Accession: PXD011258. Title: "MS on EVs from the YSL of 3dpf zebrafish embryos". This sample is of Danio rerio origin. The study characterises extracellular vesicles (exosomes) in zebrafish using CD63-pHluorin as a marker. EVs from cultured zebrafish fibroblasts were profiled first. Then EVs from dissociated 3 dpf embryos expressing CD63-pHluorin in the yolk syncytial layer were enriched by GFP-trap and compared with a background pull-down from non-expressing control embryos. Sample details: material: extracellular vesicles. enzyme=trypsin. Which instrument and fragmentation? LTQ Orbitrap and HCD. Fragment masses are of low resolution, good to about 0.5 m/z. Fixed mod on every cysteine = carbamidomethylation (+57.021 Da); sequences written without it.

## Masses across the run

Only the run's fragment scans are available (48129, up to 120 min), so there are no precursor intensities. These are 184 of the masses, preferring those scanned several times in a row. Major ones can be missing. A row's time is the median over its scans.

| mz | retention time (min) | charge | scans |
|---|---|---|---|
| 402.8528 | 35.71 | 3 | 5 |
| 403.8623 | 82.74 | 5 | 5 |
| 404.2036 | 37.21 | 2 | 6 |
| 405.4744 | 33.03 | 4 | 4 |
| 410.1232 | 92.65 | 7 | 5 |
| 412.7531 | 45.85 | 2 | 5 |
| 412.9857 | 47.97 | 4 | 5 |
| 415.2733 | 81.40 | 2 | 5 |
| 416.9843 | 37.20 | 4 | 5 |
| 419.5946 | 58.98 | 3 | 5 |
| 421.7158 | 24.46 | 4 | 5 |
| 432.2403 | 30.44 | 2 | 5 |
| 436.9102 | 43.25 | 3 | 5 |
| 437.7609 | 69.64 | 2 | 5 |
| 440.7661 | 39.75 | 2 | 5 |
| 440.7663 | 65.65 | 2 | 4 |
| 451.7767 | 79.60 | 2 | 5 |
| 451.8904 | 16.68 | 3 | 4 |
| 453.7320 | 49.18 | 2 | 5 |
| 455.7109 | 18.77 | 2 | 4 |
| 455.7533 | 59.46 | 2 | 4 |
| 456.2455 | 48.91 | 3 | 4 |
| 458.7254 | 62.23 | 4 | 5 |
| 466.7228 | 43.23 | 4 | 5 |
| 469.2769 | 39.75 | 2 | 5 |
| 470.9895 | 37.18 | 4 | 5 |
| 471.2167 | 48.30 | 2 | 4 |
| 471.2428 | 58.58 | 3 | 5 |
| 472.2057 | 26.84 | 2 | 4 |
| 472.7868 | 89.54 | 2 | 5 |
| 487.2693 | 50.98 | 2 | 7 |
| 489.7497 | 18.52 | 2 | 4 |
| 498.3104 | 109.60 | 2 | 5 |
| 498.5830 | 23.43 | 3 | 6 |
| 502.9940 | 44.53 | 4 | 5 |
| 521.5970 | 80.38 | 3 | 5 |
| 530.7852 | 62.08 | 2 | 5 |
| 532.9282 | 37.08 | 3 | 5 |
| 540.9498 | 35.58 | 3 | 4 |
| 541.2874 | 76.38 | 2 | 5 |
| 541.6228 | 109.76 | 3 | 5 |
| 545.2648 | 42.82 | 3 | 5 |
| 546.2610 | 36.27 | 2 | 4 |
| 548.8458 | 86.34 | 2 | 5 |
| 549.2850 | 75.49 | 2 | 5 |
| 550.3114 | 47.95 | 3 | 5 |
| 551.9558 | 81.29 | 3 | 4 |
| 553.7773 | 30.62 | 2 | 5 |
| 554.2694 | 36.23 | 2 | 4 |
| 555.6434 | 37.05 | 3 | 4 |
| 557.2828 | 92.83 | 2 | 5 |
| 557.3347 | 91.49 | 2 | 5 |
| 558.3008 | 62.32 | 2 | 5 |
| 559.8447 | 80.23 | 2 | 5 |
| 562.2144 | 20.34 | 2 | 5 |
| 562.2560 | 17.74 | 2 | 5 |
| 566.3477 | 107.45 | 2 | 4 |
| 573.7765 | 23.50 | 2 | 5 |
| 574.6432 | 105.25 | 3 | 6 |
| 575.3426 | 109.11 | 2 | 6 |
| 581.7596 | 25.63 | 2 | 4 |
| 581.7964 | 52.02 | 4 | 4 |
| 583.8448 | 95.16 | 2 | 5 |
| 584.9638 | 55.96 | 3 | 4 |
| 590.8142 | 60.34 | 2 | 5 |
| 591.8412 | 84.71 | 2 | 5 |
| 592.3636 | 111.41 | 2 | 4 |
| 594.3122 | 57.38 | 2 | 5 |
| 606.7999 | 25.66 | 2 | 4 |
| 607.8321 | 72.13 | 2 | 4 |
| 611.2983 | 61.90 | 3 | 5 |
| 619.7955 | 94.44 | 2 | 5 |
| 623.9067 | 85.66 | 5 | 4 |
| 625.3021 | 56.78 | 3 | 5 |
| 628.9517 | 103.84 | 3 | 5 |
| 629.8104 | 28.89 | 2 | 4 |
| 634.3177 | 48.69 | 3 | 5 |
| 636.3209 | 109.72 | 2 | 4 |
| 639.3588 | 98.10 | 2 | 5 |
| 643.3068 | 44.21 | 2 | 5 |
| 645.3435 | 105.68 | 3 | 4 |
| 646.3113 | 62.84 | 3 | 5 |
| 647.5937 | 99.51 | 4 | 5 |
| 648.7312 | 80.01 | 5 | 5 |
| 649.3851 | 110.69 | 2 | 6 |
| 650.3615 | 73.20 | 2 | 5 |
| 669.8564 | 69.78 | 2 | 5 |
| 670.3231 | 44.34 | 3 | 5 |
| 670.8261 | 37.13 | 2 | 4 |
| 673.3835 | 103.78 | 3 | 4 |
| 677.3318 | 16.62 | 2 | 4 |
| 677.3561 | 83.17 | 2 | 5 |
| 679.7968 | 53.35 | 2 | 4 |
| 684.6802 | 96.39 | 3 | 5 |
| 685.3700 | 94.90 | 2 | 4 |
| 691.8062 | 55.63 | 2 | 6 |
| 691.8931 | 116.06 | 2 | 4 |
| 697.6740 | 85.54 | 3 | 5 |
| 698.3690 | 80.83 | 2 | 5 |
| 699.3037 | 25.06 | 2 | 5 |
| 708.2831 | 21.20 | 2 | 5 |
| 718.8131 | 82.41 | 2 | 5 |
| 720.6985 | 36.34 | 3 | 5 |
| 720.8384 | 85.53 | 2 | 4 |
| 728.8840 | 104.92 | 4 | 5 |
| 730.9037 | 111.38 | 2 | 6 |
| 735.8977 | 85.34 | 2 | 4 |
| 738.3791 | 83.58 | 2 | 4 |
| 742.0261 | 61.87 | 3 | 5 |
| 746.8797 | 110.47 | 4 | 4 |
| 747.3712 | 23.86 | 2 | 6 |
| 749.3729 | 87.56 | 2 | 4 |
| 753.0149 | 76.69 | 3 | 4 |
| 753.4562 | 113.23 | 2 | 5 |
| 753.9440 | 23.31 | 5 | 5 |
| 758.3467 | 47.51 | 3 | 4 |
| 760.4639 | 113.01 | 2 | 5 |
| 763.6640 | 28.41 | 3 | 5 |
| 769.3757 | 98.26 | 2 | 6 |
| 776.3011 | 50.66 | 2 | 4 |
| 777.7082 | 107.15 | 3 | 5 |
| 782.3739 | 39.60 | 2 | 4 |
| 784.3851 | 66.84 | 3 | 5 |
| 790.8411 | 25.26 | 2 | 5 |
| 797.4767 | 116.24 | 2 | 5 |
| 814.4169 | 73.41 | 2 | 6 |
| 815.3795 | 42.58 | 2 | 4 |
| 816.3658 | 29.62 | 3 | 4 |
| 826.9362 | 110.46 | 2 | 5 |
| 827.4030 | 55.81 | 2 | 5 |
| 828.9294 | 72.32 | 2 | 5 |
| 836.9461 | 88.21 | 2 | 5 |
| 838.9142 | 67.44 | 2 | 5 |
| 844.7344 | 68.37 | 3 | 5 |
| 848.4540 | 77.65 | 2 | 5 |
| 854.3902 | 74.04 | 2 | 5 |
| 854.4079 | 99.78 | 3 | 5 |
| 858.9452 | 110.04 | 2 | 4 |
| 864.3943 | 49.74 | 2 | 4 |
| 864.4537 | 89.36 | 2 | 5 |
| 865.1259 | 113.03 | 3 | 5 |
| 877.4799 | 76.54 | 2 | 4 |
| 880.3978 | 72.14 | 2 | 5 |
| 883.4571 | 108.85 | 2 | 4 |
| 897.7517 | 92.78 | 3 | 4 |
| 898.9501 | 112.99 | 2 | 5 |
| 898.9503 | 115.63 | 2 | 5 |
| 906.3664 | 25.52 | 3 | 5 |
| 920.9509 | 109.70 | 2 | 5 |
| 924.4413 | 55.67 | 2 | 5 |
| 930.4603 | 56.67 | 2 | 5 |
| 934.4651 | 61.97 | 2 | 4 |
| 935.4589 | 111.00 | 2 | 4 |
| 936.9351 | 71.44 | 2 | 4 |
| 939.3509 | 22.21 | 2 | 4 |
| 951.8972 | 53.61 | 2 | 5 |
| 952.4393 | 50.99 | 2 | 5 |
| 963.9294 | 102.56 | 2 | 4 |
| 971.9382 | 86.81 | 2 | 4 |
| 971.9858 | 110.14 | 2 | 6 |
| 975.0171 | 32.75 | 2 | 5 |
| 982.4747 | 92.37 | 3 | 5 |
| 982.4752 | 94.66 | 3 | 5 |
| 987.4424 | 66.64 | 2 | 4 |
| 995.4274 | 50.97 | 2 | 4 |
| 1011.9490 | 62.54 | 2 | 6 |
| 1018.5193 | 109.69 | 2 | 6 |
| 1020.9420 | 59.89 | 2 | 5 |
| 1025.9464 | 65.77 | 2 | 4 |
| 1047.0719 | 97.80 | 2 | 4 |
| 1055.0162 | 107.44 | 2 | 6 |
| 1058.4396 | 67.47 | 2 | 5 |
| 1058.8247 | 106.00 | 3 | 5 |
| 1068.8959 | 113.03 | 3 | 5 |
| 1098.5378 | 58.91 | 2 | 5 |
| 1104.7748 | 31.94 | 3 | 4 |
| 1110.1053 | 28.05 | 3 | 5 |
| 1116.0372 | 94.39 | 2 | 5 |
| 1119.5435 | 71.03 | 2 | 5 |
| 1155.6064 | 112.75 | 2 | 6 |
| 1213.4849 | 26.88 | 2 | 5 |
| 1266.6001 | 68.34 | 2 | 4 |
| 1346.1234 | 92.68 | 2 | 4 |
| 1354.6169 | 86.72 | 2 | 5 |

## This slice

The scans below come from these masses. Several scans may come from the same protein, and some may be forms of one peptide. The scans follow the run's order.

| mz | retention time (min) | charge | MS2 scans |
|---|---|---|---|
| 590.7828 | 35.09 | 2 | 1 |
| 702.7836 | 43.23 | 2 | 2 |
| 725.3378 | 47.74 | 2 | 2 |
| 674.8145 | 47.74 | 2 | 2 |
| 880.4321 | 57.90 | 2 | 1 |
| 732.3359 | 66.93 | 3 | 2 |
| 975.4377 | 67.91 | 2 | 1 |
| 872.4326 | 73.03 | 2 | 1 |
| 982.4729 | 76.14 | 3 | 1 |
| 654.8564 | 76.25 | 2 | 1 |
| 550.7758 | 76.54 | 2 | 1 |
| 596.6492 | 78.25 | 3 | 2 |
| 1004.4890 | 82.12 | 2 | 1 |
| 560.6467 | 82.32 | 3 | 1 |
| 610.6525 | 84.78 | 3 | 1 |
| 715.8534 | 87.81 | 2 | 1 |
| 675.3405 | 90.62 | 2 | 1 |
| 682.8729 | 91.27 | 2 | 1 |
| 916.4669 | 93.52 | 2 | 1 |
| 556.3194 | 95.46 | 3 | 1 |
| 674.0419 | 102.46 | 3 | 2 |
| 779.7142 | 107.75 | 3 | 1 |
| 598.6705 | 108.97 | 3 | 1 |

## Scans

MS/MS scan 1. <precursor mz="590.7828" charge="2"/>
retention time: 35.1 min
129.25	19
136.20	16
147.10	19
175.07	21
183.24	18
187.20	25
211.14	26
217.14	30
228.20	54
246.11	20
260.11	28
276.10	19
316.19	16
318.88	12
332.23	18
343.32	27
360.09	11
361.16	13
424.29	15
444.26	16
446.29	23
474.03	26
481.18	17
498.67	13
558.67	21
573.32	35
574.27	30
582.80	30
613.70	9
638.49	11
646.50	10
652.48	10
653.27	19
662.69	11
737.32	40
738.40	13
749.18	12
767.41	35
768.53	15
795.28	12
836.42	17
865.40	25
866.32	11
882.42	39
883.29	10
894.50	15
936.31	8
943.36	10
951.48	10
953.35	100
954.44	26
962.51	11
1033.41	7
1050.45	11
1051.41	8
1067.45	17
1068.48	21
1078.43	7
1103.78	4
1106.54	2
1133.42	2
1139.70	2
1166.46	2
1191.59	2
Best candidate: LNADNTEFTR
ID confidence: confident
Ions assigned:
mz,ion
175.07,y_1
211.14,b_2-NH3
228.20,b_2
276.10,y_2
653.27,y_5
767.41,y_6
768.53,y_6+i
882.42,y_7
883.29,y_7+i
953.35,y_8
954.44,y_8+i
1050.45,y_9-NH3
1051.41,y_9-NH3+i
1067.45,y_9

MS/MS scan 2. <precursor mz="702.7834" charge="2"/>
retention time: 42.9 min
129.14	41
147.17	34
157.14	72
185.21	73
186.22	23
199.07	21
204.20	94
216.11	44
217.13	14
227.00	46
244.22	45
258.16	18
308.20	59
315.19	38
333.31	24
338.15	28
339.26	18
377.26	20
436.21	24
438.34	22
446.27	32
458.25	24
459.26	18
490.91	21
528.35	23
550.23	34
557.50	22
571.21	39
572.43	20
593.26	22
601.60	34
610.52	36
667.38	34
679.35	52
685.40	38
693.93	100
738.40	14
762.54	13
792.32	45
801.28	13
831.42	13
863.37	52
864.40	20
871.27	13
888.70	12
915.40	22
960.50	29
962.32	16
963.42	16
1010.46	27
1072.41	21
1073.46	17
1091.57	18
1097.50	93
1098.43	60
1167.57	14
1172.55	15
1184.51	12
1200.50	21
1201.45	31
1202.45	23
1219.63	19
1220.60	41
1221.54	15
Best candidate: CM(ox)SFALENCEK
ID confidence: confident
Ions assigned:
mz,ion
129.14,y_1-H2O
147.17,y_1
258.16,y_2-H2O
308.20,b_2
436.21,y_3
550.23,y_4
679.35,y_5
693.93,parent-H2O(2+)
792.32,y_6
863.37,y_7
864.40,y_7+i
1010.46,y_8
1097.50,y_9
1098.43,y_9+i

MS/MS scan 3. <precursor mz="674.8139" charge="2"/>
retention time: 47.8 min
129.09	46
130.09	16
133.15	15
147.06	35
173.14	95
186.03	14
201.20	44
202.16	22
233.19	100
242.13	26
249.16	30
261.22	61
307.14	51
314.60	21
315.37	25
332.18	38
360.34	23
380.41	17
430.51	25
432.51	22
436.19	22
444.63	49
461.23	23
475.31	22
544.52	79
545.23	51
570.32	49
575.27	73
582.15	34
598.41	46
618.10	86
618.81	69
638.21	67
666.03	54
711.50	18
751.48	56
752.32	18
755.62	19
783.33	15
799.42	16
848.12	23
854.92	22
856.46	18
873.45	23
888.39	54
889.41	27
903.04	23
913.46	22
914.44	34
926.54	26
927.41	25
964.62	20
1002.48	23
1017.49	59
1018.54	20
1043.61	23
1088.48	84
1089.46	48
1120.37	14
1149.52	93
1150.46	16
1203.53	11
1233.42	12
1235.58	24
Best candidate: IFAEHISDECK
ID confidence: confident
Ions assigned:
mz,ion
129.09,y_1-H2O
147.06,y_1
233.19,a_2
261.22,b_2
307.14,y_2
332.18,b_3
436.19,y_3
444.63,y_7(2+)
461.23,b_4
545.23,y_9(2+)
598.41,b_5
638.21,y_5
666.03,parent-H2O(2+)
711.50,b_6
751.48,y_6
752.32,y_6+i
888.39,y_7
889.41,y_7+i
913.46,b_8
1017.49,y_8
1018.54,y_8+i
1088.48,y_9
1089.46,y_9+i
1235.58,y_10

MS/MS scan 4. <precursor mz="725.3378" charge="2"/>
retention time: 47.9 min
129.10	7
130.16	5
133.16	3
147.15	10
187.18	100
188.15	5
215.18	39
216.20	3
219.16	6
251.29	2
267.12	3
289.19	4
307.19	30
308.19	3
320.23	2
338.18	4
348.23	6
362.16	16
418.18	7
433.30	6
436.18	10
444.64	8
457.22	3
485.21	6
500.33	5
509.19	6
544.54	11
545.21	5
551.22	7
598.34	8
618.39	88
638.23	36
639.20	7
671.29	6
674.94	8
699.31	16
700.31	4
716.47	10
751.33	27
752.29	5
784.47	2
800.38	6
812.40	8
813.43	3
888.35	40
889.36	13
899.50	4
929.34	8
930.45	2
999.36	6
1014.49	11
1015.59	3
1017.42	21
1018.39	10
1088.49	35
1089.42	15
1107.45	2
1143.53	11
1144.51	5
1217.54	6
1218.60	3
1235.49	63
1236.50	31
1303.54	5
Against scan 3, this peptide measures about 101.05 Da heavier. The peaks in common include that scan's y_3, y_5, y_6, y_7, y_7(2+), y_8, y_9 and y_10. Moved by the same mass: scan 3's b_2 to 362.16 (b_3 here), b_3 to 433.30 (b_4 here), b_5 to 699.31 (b_6 here), b_6 to 812.40 (b_7 here), b_8 to 1014.49 (b_9 here).
Best candidate: TIFAEHISDECK
ID confidence: confident
Ions assigned:
mz,ion
129.10,y_1-H2O
147.15,y_1
187.18,a_2
215.18,b_2
289.19,y_2-H2O
307.19,y_2
362.16,b_3
418.18,y_3-H2O
433.30,b_4
436.18,y_3
444.64,y_7(2+)
509.19,y_8(2+)
544.54,y_9(2+)
551.22,y_4
618.39,y_10(2+)
638.23,y_5
639.20,y_5+i
674.94,y_11(2+)
699.31,b_6
700.31,b_6+i
716.47,parent-H2O(2+)
751.33,y_6
752.29,y_6+i
784.47,a_7
812.40,b_7
813.43,b_7+i
888.35,y_7
889.36,y_7+i
899.50,b_8
999.36,y_8-H2O
1014.49,b_9
1015.59,b_9+i
1017.42,y_8
1018.39,y_8+i
1088.49,y_9
1089.42,y_9+i
1143.53,b_10
1144.51,b_10+i
1217.54,y_10-H2O
1218.60,y_10-H2O+i
1235.49,y_10
1236.50,y_10+i
1303.54,b_11

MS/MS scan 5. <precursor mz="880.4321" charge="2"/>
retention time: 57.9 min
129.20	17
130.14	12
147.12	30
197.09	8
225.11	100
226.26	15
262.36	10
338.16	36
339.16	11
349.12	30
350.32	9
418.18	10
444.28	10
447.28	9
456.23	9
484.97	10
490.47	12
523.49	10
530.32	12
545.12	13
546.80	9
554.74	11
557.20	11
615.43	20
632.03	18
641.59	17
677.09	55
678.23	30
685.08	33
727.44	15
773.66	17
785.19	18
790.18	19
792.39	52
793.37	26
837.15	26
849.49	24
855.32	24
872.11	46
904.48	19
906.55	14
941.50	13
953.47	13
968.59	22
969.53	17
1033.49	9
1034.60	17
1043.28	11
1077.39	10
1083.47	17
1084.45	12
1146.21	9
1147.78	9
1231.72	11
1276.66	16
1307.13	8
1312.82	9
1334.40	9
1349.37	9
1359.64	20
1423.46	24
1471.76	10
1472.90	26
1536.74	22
Best candidate: SHLM(ox)EIQLN(deam)GGTISDK
ID confidence: confident
Ions assigned:
mz,ion
147.12,y_1
197.09,a_2
225.11,b_2
338.16,b_3
349.12,y_3
350.32,y_3+i
444.28,y_4-H2O or y_9-H2O(2+)
727.44,b_6
792.39,y_8
793.37,y_8+i
837.15,y_15(2+)
855.32,b_7
968.59,b_8
969.53,b_8+i
1033.49,y_10
1083.47,b_9
1084.45,b_9+i

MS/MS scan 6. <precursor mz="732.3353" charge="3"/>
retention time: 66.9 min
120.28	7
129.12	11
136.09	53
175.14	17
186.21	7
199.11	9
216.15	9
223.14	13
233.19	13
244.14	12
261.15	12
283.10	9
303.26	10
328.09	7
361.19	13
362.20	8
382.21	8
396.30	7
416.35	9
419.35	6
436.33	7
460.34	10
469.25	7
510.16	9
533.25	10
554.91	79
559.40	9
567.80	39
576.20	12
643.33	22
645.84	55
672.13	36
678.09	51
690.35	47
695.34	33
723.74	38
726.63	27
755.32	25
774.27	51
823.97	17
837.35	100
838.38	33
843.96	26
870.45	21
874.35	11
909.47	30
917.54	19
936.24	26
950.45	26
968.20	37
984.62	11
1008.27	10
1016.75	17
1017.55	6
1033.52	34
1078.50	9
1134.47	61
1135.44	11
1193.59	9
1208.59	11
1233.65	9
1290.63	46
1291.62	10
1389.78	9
Best candidate: YPTM(ox)YSDKDQIFNCIQR
ID confidence: confident
Ions assigned:
mz,ion
120.28,immonium F
136.09,immonium Y
175.14,y_1
233.19,a_2
261.15,b_2
303.26,y_2
416.35,y_3
419.35,y_6(2+)
559.40,b_9(2+)
576.20,y_4
645.84,y_15(3+)
672.13,b_5
678.09,y_16(3+)
690.35,y_5
726.63,parent-H2O(3+)
837.35,y_6
838.38,y_6+i
843.96,y_13(2+)
874.35,b_7
917.54,y_14(2+)
950.45,y_7
968.20,y_15(2+)
1016.75,y_16(2+)
1078.50,y_8
1193.59,y_9

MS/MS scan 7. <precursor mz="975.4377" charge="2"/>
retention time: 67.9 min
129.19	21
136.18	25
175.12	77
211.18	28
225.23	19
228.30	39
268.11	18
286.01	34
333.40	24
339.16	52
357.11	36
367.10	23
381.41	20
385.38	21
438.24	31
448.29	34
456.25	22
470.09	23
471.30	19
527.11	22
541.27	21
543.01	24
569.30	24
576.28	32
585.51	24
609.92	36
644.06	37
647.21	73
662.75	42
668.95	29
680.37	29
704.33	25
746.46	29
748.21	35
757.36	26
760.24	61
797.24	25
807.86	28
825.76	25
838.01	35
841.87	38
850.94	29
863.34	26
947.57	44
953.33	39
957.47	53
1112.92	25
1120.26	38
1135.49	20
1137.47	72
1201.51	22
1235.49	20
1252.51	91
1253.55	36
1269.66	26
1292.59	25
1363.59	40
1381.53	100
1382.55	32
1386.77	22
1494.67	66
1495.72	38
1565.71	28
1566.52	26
Best candidate: EVGVALEDCGCLAQDASR
ID confidence: confident
Ions assigned:
mz,ion
175.12,y_1
211.18,b_2-H2O
268.11,b_3-H2O
286.01,b_3
333.40,y_3
367.10,b_4-H2O
385.38,b_4
438.24,b_5-H2O
448.29,y_4
456.25,b_5
541.27,a_6
569.30,b_6
576.28,y_5
647.21,y_6
680.37,b_7-H2O
748.21,y_13(2+)
760.24,y_7
1137.47,y_10
1235.49,y_11-NH3
1252.51,y_11
1253.55,y_11+i
1381.53,y_12
1382.55,y_12+i
1494.67,y_13
1495.72,y_13+i
1565.71,y_14
1566.52,y_14+i

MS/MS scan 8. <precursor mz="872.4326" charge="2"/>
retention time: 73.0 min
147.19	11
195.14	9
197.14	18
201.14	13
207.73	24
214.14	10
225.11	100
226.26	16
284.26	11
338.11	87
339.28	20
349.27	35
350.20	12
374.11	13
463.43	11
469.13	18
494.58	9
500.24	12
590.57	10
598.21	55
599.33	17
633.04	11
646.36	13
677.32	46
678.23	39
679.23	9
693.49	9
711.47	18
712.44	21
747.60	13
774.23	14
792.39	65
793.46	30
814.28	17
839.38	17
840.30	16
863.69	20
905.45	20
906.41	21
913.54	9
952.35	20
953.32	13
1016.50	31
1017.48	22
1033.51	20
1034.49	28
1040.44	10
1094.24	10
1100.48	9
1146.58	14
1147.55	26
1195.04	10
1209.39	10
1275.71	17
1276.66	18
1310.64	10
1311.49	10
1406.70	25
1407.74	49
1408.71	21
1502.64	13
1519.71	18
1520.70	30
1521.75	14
Compared with scan 5, this peptide measures about 16.00 Da lighter. The peaks in common include that scan's b_2, b_3, y_1, y_3, y_8 and y_10. Shifted by that mass: scan 5's b_6 to 711.47, b_7 to 839.38, b_8 to 952.35.
Best candidate: SHLMEIQLN(deam)GGTISDK
ID confidence: leaning
Ions assigned:
mz,ion
147.19,y_1
197.14,a_2
225.11,b_2
338.11,b_3
349.27,y_3
350.20,y_3+i
469.13,b_4
598.21,b_5
599.33,b_5+i
677.32,y_7
711.47,b_6
792.39,y_8
793.46,y_8+i
839.38,b_7
863.69,parent-H2O(2+)
905.45,y_9
952.35,b_8
953.32,b_8+i
1016.50,y_10-NH3
1017.48,y_10-NH3+i
1033.51,y_10
1146.58,y_11
1275.71,y_12
1406.70,y_13
1519.71,y_14

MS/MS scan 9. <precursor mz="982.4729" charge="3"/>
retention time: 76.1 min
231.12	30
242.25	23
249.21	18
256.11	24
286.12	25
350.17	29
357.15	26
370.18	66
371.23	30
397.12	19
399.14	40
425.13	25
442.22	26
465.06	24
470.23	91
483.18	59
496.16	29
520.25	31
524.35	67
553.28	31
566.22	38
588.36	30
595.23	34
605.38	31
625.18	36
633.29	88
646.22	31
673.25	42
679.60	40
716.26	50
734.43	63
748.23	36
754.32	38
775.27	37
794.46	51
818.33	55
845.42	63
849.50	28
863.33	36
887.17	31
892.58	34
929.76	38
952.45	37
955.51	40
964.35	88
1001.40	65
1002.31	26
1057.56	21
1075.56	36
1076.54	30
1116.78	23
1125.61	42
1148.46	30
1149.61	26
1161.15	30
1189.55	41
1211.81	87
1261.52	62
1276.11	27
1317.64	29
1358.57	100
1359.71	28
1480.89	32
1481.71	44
Best candidate: DATHVTAPSDHGVGIEPIFPENTENAAR
ID confidence: fairly confident
Ions assigned:
mz,ion
397.12,b_8(2+) or a_4
425.13,b_4
496.16,a_5
595.23,b_12(2+)
625.18,b_6
673.25,b_14(2+)
775.27,y_7
794.46,b_16(2+)
1001.40,y_9
1002.31,y_9+i
1125.61,y_21(2+)
1148.46,y_10
1149.61,y_10+i
1161.15,y_22(2+)
1189.55,b_12
1211.81,y_23(2+)
1261.52,y_11
1358.57,y_12
1359.71,y_12+i

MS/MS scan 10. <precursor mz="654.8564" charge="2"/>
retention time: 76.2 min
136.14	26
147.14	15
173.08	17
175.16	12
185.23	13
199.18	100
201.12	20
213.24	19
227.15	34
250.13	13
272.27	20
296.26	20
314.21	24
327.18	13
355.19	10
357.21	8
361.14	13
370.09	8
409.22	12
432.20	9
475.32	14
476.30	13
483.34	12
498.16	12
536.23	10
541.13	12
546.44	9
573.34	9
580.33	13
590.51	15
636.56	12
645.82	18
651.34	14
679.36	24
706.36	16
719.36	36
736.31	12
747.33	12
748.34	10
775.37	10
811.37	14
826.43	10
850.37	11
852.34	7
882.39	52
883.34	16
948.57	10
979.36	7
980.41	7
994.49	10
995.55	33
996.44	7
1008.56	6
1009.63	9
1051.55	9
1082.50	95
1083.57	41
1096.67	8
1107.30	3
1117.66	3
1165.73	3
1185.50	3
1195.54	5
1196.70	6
Best candidate: LISLYEDAGISK
ID confidence: confident
Ions assigned:
mz,ion
136.14,immonium Y
147.14,y_1
199.18,a_2
227.15,b_2
314.21,b_3
409.22,b_4-H2O
475.32,y_5
498.16,y_9(2+)
573.34,y_6-NH3 or b_5-NH3
590.51,b_5 or y_6
645.82,parent-H2O(2+)
719.36,y_7
882.39,y_8
883.34,y_8+i
995.55,y_9
996.44,y_9+i
1082.50,y_10
1083.57,y_10+i
1195.54,y_11

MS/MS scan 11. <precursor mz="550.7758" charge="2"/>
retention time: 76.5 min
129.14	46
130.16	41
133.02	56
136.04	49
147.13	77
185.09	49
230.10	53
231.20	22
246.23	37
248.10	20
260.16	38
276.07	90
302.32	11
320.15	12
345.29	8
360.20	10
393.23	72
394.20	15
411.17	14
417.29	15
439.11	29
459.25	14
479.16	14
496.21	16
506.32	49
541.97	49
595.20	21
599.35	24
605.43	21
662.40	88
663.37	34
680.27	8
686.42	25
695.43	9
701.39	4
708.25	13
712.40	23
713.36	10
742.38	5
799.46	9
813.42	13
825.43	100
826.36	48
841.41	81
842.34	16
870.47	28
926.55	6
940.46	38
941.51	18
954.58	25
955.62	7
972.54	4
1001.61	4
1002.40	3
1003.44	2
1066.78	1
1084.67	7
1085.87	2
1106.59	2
Best candidate: CDYGVIFVK
ID confidence: confident
Ions assigned:
mz,ion
129.14,y_1-H2O
133.02,a_1
136.04,immonium Y
147.13,y_1
246.23,y_2
248.10,a_2
276.07,b_2
393.23,y_3
394.20,y_3+i
411.17,a_3
439.11,b_3
496.21,b_4
506.32,y_4
541.97,parent-H2O(2+)
595.20,b_5
605.43,y_5
662.40,y_6
663.37,y_6+i
680.27,a_6
708.25,b_6
825.43,y_7
826.36,y_7+i
926.55,a_8
940.46,y_8
941.51,y_8+i
954.58,b_8
955.62,b_8+i

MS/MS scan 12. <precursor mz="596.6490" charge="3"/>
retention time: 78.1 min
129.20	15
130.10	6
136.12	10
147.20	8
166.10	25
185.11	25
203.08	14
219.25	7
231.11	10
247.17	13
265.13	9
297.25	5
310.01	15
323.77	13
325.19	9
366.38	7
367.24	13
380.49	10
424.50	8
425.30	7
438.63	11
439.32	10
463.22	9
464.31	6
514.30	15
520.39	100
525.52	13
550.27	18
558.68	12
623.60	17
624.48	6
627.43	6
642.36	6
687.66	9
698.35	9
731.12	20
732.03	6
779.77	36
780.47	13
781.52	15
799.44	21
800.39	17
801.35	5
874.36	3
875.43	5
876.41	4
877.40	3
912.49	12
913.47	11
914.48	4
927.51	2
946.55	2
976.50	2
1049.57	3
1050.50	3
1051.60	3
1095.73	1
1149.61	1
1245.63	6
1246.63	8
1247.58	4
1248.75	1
Best candidate: DDPSKPVHLTAFLGYK
ID confidence: confident
Ions assigned:
mz,ion
129.20,y_1-H2O
136.12,immonium Y
147.20,y_1
203.08,a_2
231.11,b_2
367.24,y_3
438.63,b_8(2+)
463.22,y_4-NH3
520.39,y_14(3+)
525.52,y_9(2+)
558.68,y_15(3+)
623.60,y_11(2+)
627.43,y_5
687.66,y_12(2+)
698.35,y_6
731.12,y_13(2+) or b_14-H2O(2+)
779.77,y_14(2+)
781.52,y_7-H2O
799.44,y_7
912.49,y_8
1049.57,y_9
1245.63,y_11

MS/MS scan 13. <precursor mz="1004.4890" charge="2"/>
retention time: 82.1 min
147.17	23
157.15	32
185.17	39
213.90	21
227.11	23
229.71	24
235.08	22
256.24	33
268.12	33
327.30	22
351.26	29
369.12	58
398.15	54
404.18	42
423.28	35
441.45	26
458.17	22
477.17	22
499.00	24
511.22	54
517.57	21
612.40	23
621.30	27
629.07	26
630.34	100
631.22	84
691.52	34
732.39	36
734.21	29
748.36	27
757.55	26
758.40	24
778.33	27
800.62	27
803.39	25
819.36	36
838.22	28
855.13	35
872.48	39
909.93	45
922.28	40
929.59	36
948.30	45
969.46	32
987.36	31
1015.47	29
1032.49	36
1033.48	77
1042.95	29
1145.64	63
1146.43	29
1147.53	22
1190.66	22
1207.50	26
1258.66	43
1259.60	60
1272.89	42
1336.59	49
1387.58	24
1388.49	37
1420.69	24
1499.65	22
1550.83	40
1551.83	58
Best candidate: ALTTAYELLCNQPEQEK
ID confidence: confident
Ions assigned:
mz,ion
147.17,y_1
157.15,a_2
185.17,b_2
268.12,b_3-H2O
404.18,y_3
458.17,b_5
612.40,y_5-H2O
621.30,b_6
630.34,y_5
732.39,b_7-H2O
758.40,y_6
872.48,y_7
1015.47,y_8-NH3
1032.49,y_8
1145.64,y_9
1258.66,y_10
1387.58,y_11
1550.83,y_12

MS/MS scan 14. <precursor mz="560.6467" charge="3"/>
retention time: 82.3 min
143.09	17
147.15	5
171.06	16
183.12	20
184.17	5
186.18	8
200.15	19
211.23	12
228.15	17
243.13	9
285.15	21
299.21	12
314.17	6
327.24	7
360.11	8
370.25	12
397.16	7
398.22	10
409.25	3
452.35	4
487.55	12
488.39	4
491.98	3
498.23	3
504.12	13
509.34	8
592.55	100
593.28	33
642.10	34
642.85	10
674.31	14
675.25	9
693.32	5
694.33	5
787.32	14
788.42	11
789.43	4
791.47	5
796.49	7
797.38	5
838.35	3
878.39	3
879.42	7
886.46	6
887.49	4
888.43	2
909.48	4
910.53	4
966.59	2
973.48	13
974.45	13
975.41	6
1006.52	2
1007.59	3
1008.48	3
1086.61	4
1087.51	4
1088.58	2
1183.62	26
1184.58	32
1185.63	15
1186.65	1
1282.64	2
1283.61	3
Best candidate: VANIVPLSVLHCTTR
ID confidence: confident
Ions assigned:
mz,ion
143.09,a_2
171.06,b_2
285.15,b_3
360.11,y_3-NH3
370.25,a_4
398.22,b_4
487.55,y_8(2+)
504.12,b_10(2+) or y_13(3+)
592.55,y_10(2+)
642.10,y_11(2+)
674.31,y_5
787.32,y_6
886.46,y_7
973.48,y_8
1006.52,b_10
1086.61,y_9
1183.62,y_10
1282.64,y_11

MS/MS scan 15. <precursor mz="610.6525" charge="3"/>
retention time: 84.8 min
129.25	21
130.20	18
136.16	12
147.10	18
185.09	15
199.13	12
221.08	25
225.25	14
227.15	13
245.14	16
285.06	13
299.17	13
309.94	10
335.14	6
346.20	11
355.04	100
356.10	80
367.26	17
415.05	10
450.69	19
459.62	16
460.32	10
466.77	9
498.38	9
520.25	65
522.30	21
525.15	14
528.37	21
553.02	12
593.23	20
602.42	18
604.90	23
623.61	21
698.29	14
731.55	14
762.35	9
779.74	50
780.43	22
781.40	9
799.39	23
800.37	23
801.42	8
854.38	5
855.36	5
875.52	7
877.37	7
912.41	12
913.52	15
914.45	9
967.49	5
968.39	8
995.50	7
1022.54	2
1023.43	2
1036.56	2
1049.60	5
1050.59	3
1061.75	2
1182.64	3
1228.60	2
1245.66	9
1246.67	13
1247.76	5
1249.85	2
Relative to scan 12, this peptide measures about 42.01 Da heavier. The peaks in common include scan 12's y_7, y_8, y_9, y_9(2+), y_11, y_11(2+), y_14(2+) and y_14(3+). Moved by the same mass, divided by the ion's charge: scan 12's b_8(2+) to 459.62.
Best candidate: (ac)-DDPSKPVHLTAFLGYK
ID confidence: fairly confident
Ions assigned:
mz,ion
136.16,immonium Y
147.10,y_1
245.14,a_2
309.94,y_2
367.26,y_3
459.62,b_8(2+)
520.25,y_14(3+)
525.15,y_9(2+)
602.42,b_11(2+)
604.90,parent-H2O(3+)
623.61,y_11(2+)
698.29,y_6
779.74,y_14(2+)
799.39,y_7
912.41,y_8
1049.60,y_9
1050.59,y_9+i
1245.66,y_11

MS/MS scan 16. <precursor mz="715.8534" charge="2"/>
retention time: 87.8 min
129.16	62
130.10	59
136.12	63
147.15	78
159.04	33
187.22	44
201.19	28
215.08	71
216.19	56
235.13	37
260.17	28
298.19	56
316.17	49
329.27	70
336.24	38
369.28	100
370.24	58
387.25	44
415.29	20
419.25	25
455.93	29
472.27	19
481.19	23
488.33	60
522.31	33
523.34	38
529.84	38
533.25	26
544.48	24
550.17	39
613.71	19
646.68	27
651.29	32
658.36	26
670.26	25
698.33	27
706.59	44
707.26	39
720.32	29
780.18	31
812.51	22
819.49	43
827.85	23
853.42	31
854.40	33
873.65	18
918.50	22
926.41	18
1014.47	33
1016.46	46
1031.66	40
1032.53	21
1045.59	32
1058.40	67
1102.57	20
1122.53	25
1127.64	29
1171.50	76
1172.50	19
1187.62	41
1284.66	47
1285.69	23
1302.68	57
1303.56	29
Best candidate: KDGNYSFMDLIK
ID confidence: confident
Ions assigned:
mz,ion
129.16,y_1-H2O
136.12,immonium Y
147.15,y_1
260.17,y_2
387.25,a_4
415.29,b_4
472.27,b_8(2+)
488.33,y_4
529.84,b_9(2+)
706.59,parent-H2O(2+)
812.51,b_7
853.42,y_7
926.41,b_8-NH3
1016.46,y_8
1058.40,b_9
1171.50,b_10
1172.50,b_10+i
1187.62,y_10
1284.66,b_11
1285.69,b_11+i
1302.68,y_11
1303.56,y_11+i

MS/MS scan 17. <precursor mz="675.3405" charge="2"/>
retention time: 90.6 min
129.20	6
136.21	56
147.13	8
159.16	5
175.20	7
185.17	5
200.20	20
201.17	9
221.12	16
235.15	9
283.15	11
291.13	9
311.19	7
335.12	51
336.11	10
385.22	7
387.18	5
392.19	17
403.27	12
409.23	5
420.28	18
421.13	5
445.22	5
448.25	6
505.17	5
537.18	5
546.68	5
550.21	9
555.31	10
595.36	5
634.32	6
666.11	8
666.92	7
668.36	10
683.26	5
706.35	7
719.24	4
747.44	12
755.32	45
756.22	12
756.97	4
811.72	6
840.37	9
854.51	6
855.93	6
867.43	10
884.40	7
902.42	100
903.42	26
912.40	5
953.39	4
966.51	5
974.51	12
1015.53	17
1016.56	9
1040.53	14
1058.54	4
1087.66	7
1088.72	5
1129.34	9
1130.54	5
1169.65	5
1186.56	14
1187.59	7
Best candidate: YGNIFSLYTGSK
ID confidence: confident
Ions assigned:
mz,ion
147.13,y_1
221.12,b_2
291.13,y_3
335.12,b_3
392.19,y_4
420.28,a_4
448.25,b_4
537.18,y_5-H2O
555.31,y_5
595.36,b_5
666.11,parent-H2O(2+)
668.36,y_6
755.32,y_7
756.22,y_7+i
884.40,y_8-H2O
902.42,y_8
903.42,y_8+i
1015.53,y_9
1016.56,y_9+i
1169.65,y_11-NH3
1186.56,y_11
1187.59,y_11+i

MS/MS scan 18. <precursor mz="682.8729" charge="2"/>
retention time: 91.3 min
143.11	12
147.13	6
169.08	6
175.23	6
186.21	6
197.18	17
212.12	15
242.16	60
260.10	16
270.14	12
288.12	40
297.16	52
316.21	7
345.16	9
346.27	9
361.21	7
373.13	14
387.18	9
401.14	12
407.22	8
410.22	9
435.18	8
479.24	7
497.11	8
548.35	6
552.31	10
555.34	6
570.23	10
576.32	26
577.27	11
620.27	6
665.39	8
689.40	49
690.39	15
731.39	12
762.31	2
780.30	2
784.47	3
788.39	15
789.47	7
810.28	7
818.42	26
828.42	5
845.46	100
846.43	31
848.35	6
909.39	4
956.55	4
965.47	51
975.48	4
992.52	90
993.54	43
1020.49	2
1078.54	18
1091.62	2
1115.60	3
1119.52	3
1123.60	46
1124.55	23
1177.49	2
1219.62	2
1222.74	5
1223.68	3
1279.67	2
Best candidate: AAVMFGVINTVSR
ID confidence: confident
Ions assigned:
mz,ion
143.11,b_2
175.23,y_1
242.16,b_3
345.16,a_4 or y_6(2+)
361.21,y_3
373.13,b_4
497.11,y_9(2+)
576.32,y_5
689.40,y_6
690.39,y_6+i
788.39,y_7
789.47,b_8
828.42,y_8-NH3
845.46,y_8
846.43,y_8+i
975.48,y_9-NH3
992.52,y_9
993.54,y_9+i
1123.60,y_10
1124.55,y_10+i
1222.74,y_11
1223.68,y_11+i

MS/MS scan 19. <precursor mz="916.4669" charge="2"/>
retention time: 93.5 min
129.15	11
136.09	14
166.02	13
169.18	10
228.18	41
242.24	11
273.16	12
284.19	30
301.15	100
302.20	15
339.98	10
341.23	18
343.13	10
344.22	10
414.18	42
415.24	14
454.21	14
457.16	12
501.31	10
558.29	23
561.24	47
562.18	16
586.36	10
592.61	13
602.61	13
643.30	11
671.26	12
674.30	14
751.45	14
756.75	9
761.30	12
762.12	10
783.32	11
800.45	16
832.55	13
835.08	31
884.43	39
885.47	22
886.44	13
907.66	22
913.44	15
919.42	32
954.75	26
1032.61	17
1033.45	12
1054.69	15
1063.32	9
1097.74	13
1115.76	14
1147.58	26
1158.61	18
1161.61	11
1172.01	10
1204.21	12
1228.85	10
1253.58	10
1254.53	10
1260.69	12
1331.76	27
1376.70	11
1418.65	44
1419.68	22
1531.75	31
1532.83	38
Best candidate: YHLSGLELSASLPDMAK
ID confidence: confident
Ions assigned:
mz,ion
129.15,y_1-H2O
273.16,a_2
301.15,b_2
414.18,b_3
415.24,b_3+i
501.31,b_4
558.29,b_5
561.24,y_5
562.18,y_5+i
643.30,a_6
671.26,b_6
674.30,y_6
761.30,y_7
800.45,b_7
832.55,y_8
835.08,y_16(2+)
907.66,parent-H2O(2+)
913.44,b_8
919.42,y_9
1032.61,y_10
1033.45,y_10+i
1158.61,b_11
1161.61,y_11
1253.58,b_12-H2O
1331.76,y_13
1418.65,y_14
1419.68,y_14+i
1531.75,y_15

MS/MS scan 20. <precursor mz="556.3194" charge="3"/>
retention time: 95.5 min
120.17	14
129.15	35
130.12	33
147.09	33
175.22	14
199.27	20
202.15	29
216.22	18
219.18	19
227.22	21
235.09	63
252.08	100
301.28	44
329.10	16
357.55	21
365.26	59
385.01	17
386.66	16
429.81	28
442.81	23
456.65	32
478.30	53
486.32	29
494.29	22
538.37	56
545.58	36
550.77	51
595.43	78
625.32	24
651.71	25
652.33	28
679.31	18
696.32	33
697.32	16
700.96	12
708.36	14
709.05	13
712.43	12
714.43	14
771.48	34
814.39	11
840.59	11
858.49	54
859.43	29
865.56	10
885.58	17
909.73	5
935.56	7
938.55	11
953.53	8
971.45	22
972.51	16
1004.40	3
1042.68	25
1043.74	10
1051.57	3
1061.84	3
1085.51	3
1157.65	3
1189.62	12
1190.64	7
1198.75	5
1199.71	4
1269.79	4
Best candidate: NHILFALSGHVIFAK
ID confidence: confident
Ions assigned:
mz,ion
120.17,immonium F
129.15,y_1-H2O
147.09,y_1
235.09,b_2-NH3
252.08,b_2
365.26,y_3
386.66,y_7(2+)
429.81,y_8(2+)
478.30,y_4 or b_4
486.32,y_9(2+)
545.58,b_10(2+)
595.43,y_11(2+) or b_11(2+)
625.32,b_5
651.71,y_12(2+) or b_12(2+)
679.31,b_6-NH3
696.32,b_6
697.32,b_6+i
708.36,y_13(2+)
714.43,y_6
771.48,y_7
858.49,y_8
859.43,y_8+i
935.56,b_9-H2O
953.53,b_9
971.45,y_9
972.51,y_9+i
1042.68,y_10
1043.74,y_10+i
1189.62,b_11 or y_11

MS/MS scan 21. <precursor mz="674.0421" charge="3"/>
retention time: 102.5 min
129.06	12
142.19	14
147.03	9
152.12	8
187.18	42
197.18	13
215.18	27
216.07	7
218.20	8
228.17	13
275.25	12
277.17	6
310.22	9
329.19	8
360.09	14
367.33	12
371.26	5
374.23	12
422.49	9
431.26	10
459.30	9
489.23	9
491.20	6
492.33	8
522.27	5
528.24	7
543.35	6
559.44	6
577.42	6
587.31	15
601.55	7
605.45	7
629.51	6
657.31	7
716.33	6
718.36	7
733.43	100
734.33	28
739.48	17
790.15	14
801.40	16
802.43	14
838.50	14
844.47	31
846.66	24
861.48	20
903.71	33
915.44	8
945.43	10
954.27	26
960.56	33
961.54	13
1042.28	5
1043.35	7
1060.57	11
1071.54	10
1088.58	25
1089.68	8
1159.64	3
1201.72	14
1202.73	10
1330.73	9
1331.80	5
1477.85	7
Best candidate: LTLNTFELQVQPFDVKK
ID confidence: confident
Ions assigned:
mz,ion
129.06,y_1-H2O
147.03,y_1
187.18,a_2
197.18,b_2-H2O
215.18,b_2
275.25,y_2
310.22,b_3-H2O
367.33,y_6(2+)
374.23,y_3
431.26,y_7(2+)
489.23,y_4
543.35,b_5
601.55,y_10(2+)
716.33,y_6-NH3
733.43,y_6
734.33,y_6+i
739.48,y_12(2+)
790.15,y_13(2+)
801.40,b_7-H2O
844.47,y_7-NH3
861.48,y_7
903.71,y_15(2+)
915.44,b_8-NH3
954.27,y_16(2+)
960.56,y_8
961.54,y_8+i
1060.57,b_9
1071.54,y_9-NH3
1088.58,y_9
1089.68,y_9+i
1159.64,b_10
1201.72,y_10
1202.73,y_10+i
1330.73,y_11
1331.80,y_11+i
1477.85,y_12

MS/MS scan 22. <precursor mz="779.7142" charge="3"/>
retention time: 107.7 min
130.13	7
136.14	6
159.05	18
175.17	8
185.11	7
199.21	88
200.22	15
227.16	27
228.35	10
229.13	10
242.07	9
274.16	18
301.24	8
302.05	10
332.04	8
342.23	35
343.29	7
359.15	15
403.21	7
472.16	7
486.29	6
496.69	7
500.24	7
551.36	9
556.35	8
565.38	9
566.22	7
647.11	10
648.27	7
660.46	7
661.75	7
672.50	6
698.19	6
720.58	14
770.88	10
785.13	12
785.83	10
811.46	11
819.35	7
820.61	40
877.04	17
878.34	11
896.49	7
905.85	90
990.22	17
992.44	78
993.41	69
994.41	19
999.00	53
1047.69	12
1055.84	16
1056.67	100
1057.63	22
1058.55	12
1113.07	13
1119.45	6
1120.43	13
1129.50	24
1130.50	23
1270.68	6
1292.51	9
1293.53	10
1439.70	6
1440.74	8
Best candidate: LIDWGLAEFYHPSQEYNVR
ID confidence: confident
Ions assigned:
mz,ion
136.14,immonium Y
159.05,immonium W
175.17,y_1
199.21,a_2
227.16,b_2
274.16,y_2
342.23,b_3
496.69,y_8(2+)
500.24,a_4
551.36,y_4
556.35,y_9-H2O(2+)
565.38,y_9(2+)
647.11,y_10(2+)
720.58,y_11(2+)
785.13,y_12(2+)
811.46,y_13-H2O(2+)
820.61,y_13(2+)
877.04,y_14(2+)
878.34,y_7-NH3
896.49,y_15-H2O(2+)
905.85,y_15(2+)
992.44,y_8
1055.84,y_17(2+)
1129.50,y_9
1292.51,y_10
1439.70,y_11

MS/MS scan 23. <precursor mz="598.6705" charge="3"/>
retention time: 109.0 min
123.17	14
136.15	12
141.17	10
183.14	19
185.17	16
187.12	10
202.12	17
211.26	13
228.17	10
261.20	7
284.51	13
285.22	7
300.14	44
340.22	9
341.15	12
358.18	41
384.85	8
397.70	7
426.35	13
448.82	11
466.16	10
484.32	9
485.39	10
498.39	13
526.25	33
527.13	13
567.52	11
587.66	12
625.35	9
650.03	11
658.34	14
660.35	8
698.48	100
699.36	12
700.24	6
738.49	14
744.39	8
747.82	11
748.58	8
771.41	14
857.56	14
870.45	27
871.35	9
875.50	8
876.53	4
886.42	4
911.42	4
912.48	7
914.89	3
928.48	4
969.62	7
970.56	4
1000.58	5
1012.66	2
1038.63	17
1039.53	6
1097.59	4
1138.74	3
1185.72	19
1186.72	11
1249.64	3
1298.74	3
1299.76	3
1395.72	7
Best candidate: ADIVPIFYHLVPAPNK
ID confidence: confident
Ions assigned:
mz,ion
136.15,immonium Y
187.12,b_2
261.20,y_2
300.14,b_3
340.22,y_3-H2O
341.15,y_3-NH3
358.18,y_3
466.16,y_12(3+)
526.25,y_5
527.13,y_5+i
625.35,y_6
650.03,y_11(2+)
698.48,y_12(2+)
738.49,y_7
747.82,y_13(2+)
875.50,y_8
876.53,y_8+i
1038.63,y_9
1039.53,y_9+i
1185.72,y_10
1186.72,y_10+i
1298.74,y_11
1299.76,y_11+i
1395.72,y_12

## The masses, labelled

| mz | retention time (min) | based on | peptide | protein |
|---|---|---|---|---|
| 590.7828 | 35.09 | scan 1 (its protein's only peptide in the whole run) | LNADNTEFTR | rrp12 (rests on one peptide) |
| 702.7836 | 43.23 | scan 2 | CM(ox)SFALENCEK | hhatla |
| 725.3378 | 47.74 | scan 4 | TIFAEHISDECK | rpl3 |
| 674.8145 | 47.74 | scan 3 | IFAEHISDECK | rpl3 |
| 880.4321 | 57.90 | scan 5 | SHLM(ox)EIQLN(deam)GGTISDK | rpl3 |
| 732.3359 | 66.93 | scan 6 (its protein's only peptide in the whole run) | YPTM(ox)YSDKDQIFNCIQR | mgst3b (rests on one peptide) |
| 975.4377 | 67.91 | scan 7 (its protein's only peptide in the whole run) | EVGVALEDCGCLAQDASR | pld7 (rests on one peptide) |
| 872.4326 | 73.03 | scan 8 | SHLMEIQLN(deam)GGTISDK (uncertain) | rpl3, if the peptide is right |
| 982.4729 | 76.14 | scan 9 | DATHVTAPSDHGVGIEPIFPENTENAAR | tpp2 |
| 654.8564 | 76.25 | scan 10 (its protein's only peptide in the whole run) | LISLYEDAGISK | taldo1 (rests on one peptide) |
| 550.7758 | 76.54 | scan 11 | CDYGVIFVK | LRBL |
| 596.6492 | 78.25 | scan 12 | DDPSKPVHLTAFLGYK | rpl3 |
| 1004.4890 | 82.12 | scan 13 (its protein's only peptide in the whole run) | ALTTAYELLCNQPEQEK | cebpz (rests on one peptide) |
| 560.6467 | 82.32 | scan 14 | VANIVPLSVLHCTTR | cyp2x7 |
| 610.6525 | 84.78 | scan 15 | (ac)-DDPSKPVHLTAFLGYK | rpl3 |
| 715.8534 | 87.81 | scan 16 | KDGNYSFMDLIK | hhatla |
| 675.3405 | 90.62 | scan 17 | YGNIFSLYTGSK | cyp2x7 |
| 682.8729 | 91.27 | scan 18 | AAVMFGVINTVSR | hhatla |
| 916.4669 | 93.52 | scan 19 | YHLSGLELSASLPDMAK | lamp1b |
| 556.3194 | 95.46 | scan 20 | NHILFALSGHVIFAK | hhatla |
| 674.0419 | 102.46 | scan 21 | LTLNTFELQVQPFDVKK | lamp2 |
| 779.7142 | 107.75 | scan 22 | LIDWGLAEFYHPSQEYNVR | a variant or close relative of csnk2a1 |
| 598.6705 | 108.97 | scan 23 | ADIVPIFYHLVPAPNK | tpp2 |

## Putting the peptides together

- Scans 2, 16, 18 and 20: 4 peptides of Hedgehog acyltransferase like, a isoform X1 (hhatla, A0AC58GJZ3). These scans cover residues 74-88, 194-216 and 310-322 of its 518 residues.
- Scans 3, 4, 5, 12 and 15: 4 peptides of Large ribosomal subunit protein uL3 (rpl3, Q6Q418). These scans cover residues 35-50, 104-115 and 178-193 of its 403 residues. Scan 8 may belong here too.
- Scans 9 and 23: 2 peptides of Tripeptidyl-peptidase 2 (tpp2, A0A8M1RJV2). These scans cover residues 538-565 and 985-1000 of its 1249 residues.
- Scans 14 and 17: 2 peptides of Cytochrome P450 2X7 (cyp2x7, F1QSM3). These scans cover residues 59-70 and 355-369 of its 491 residues.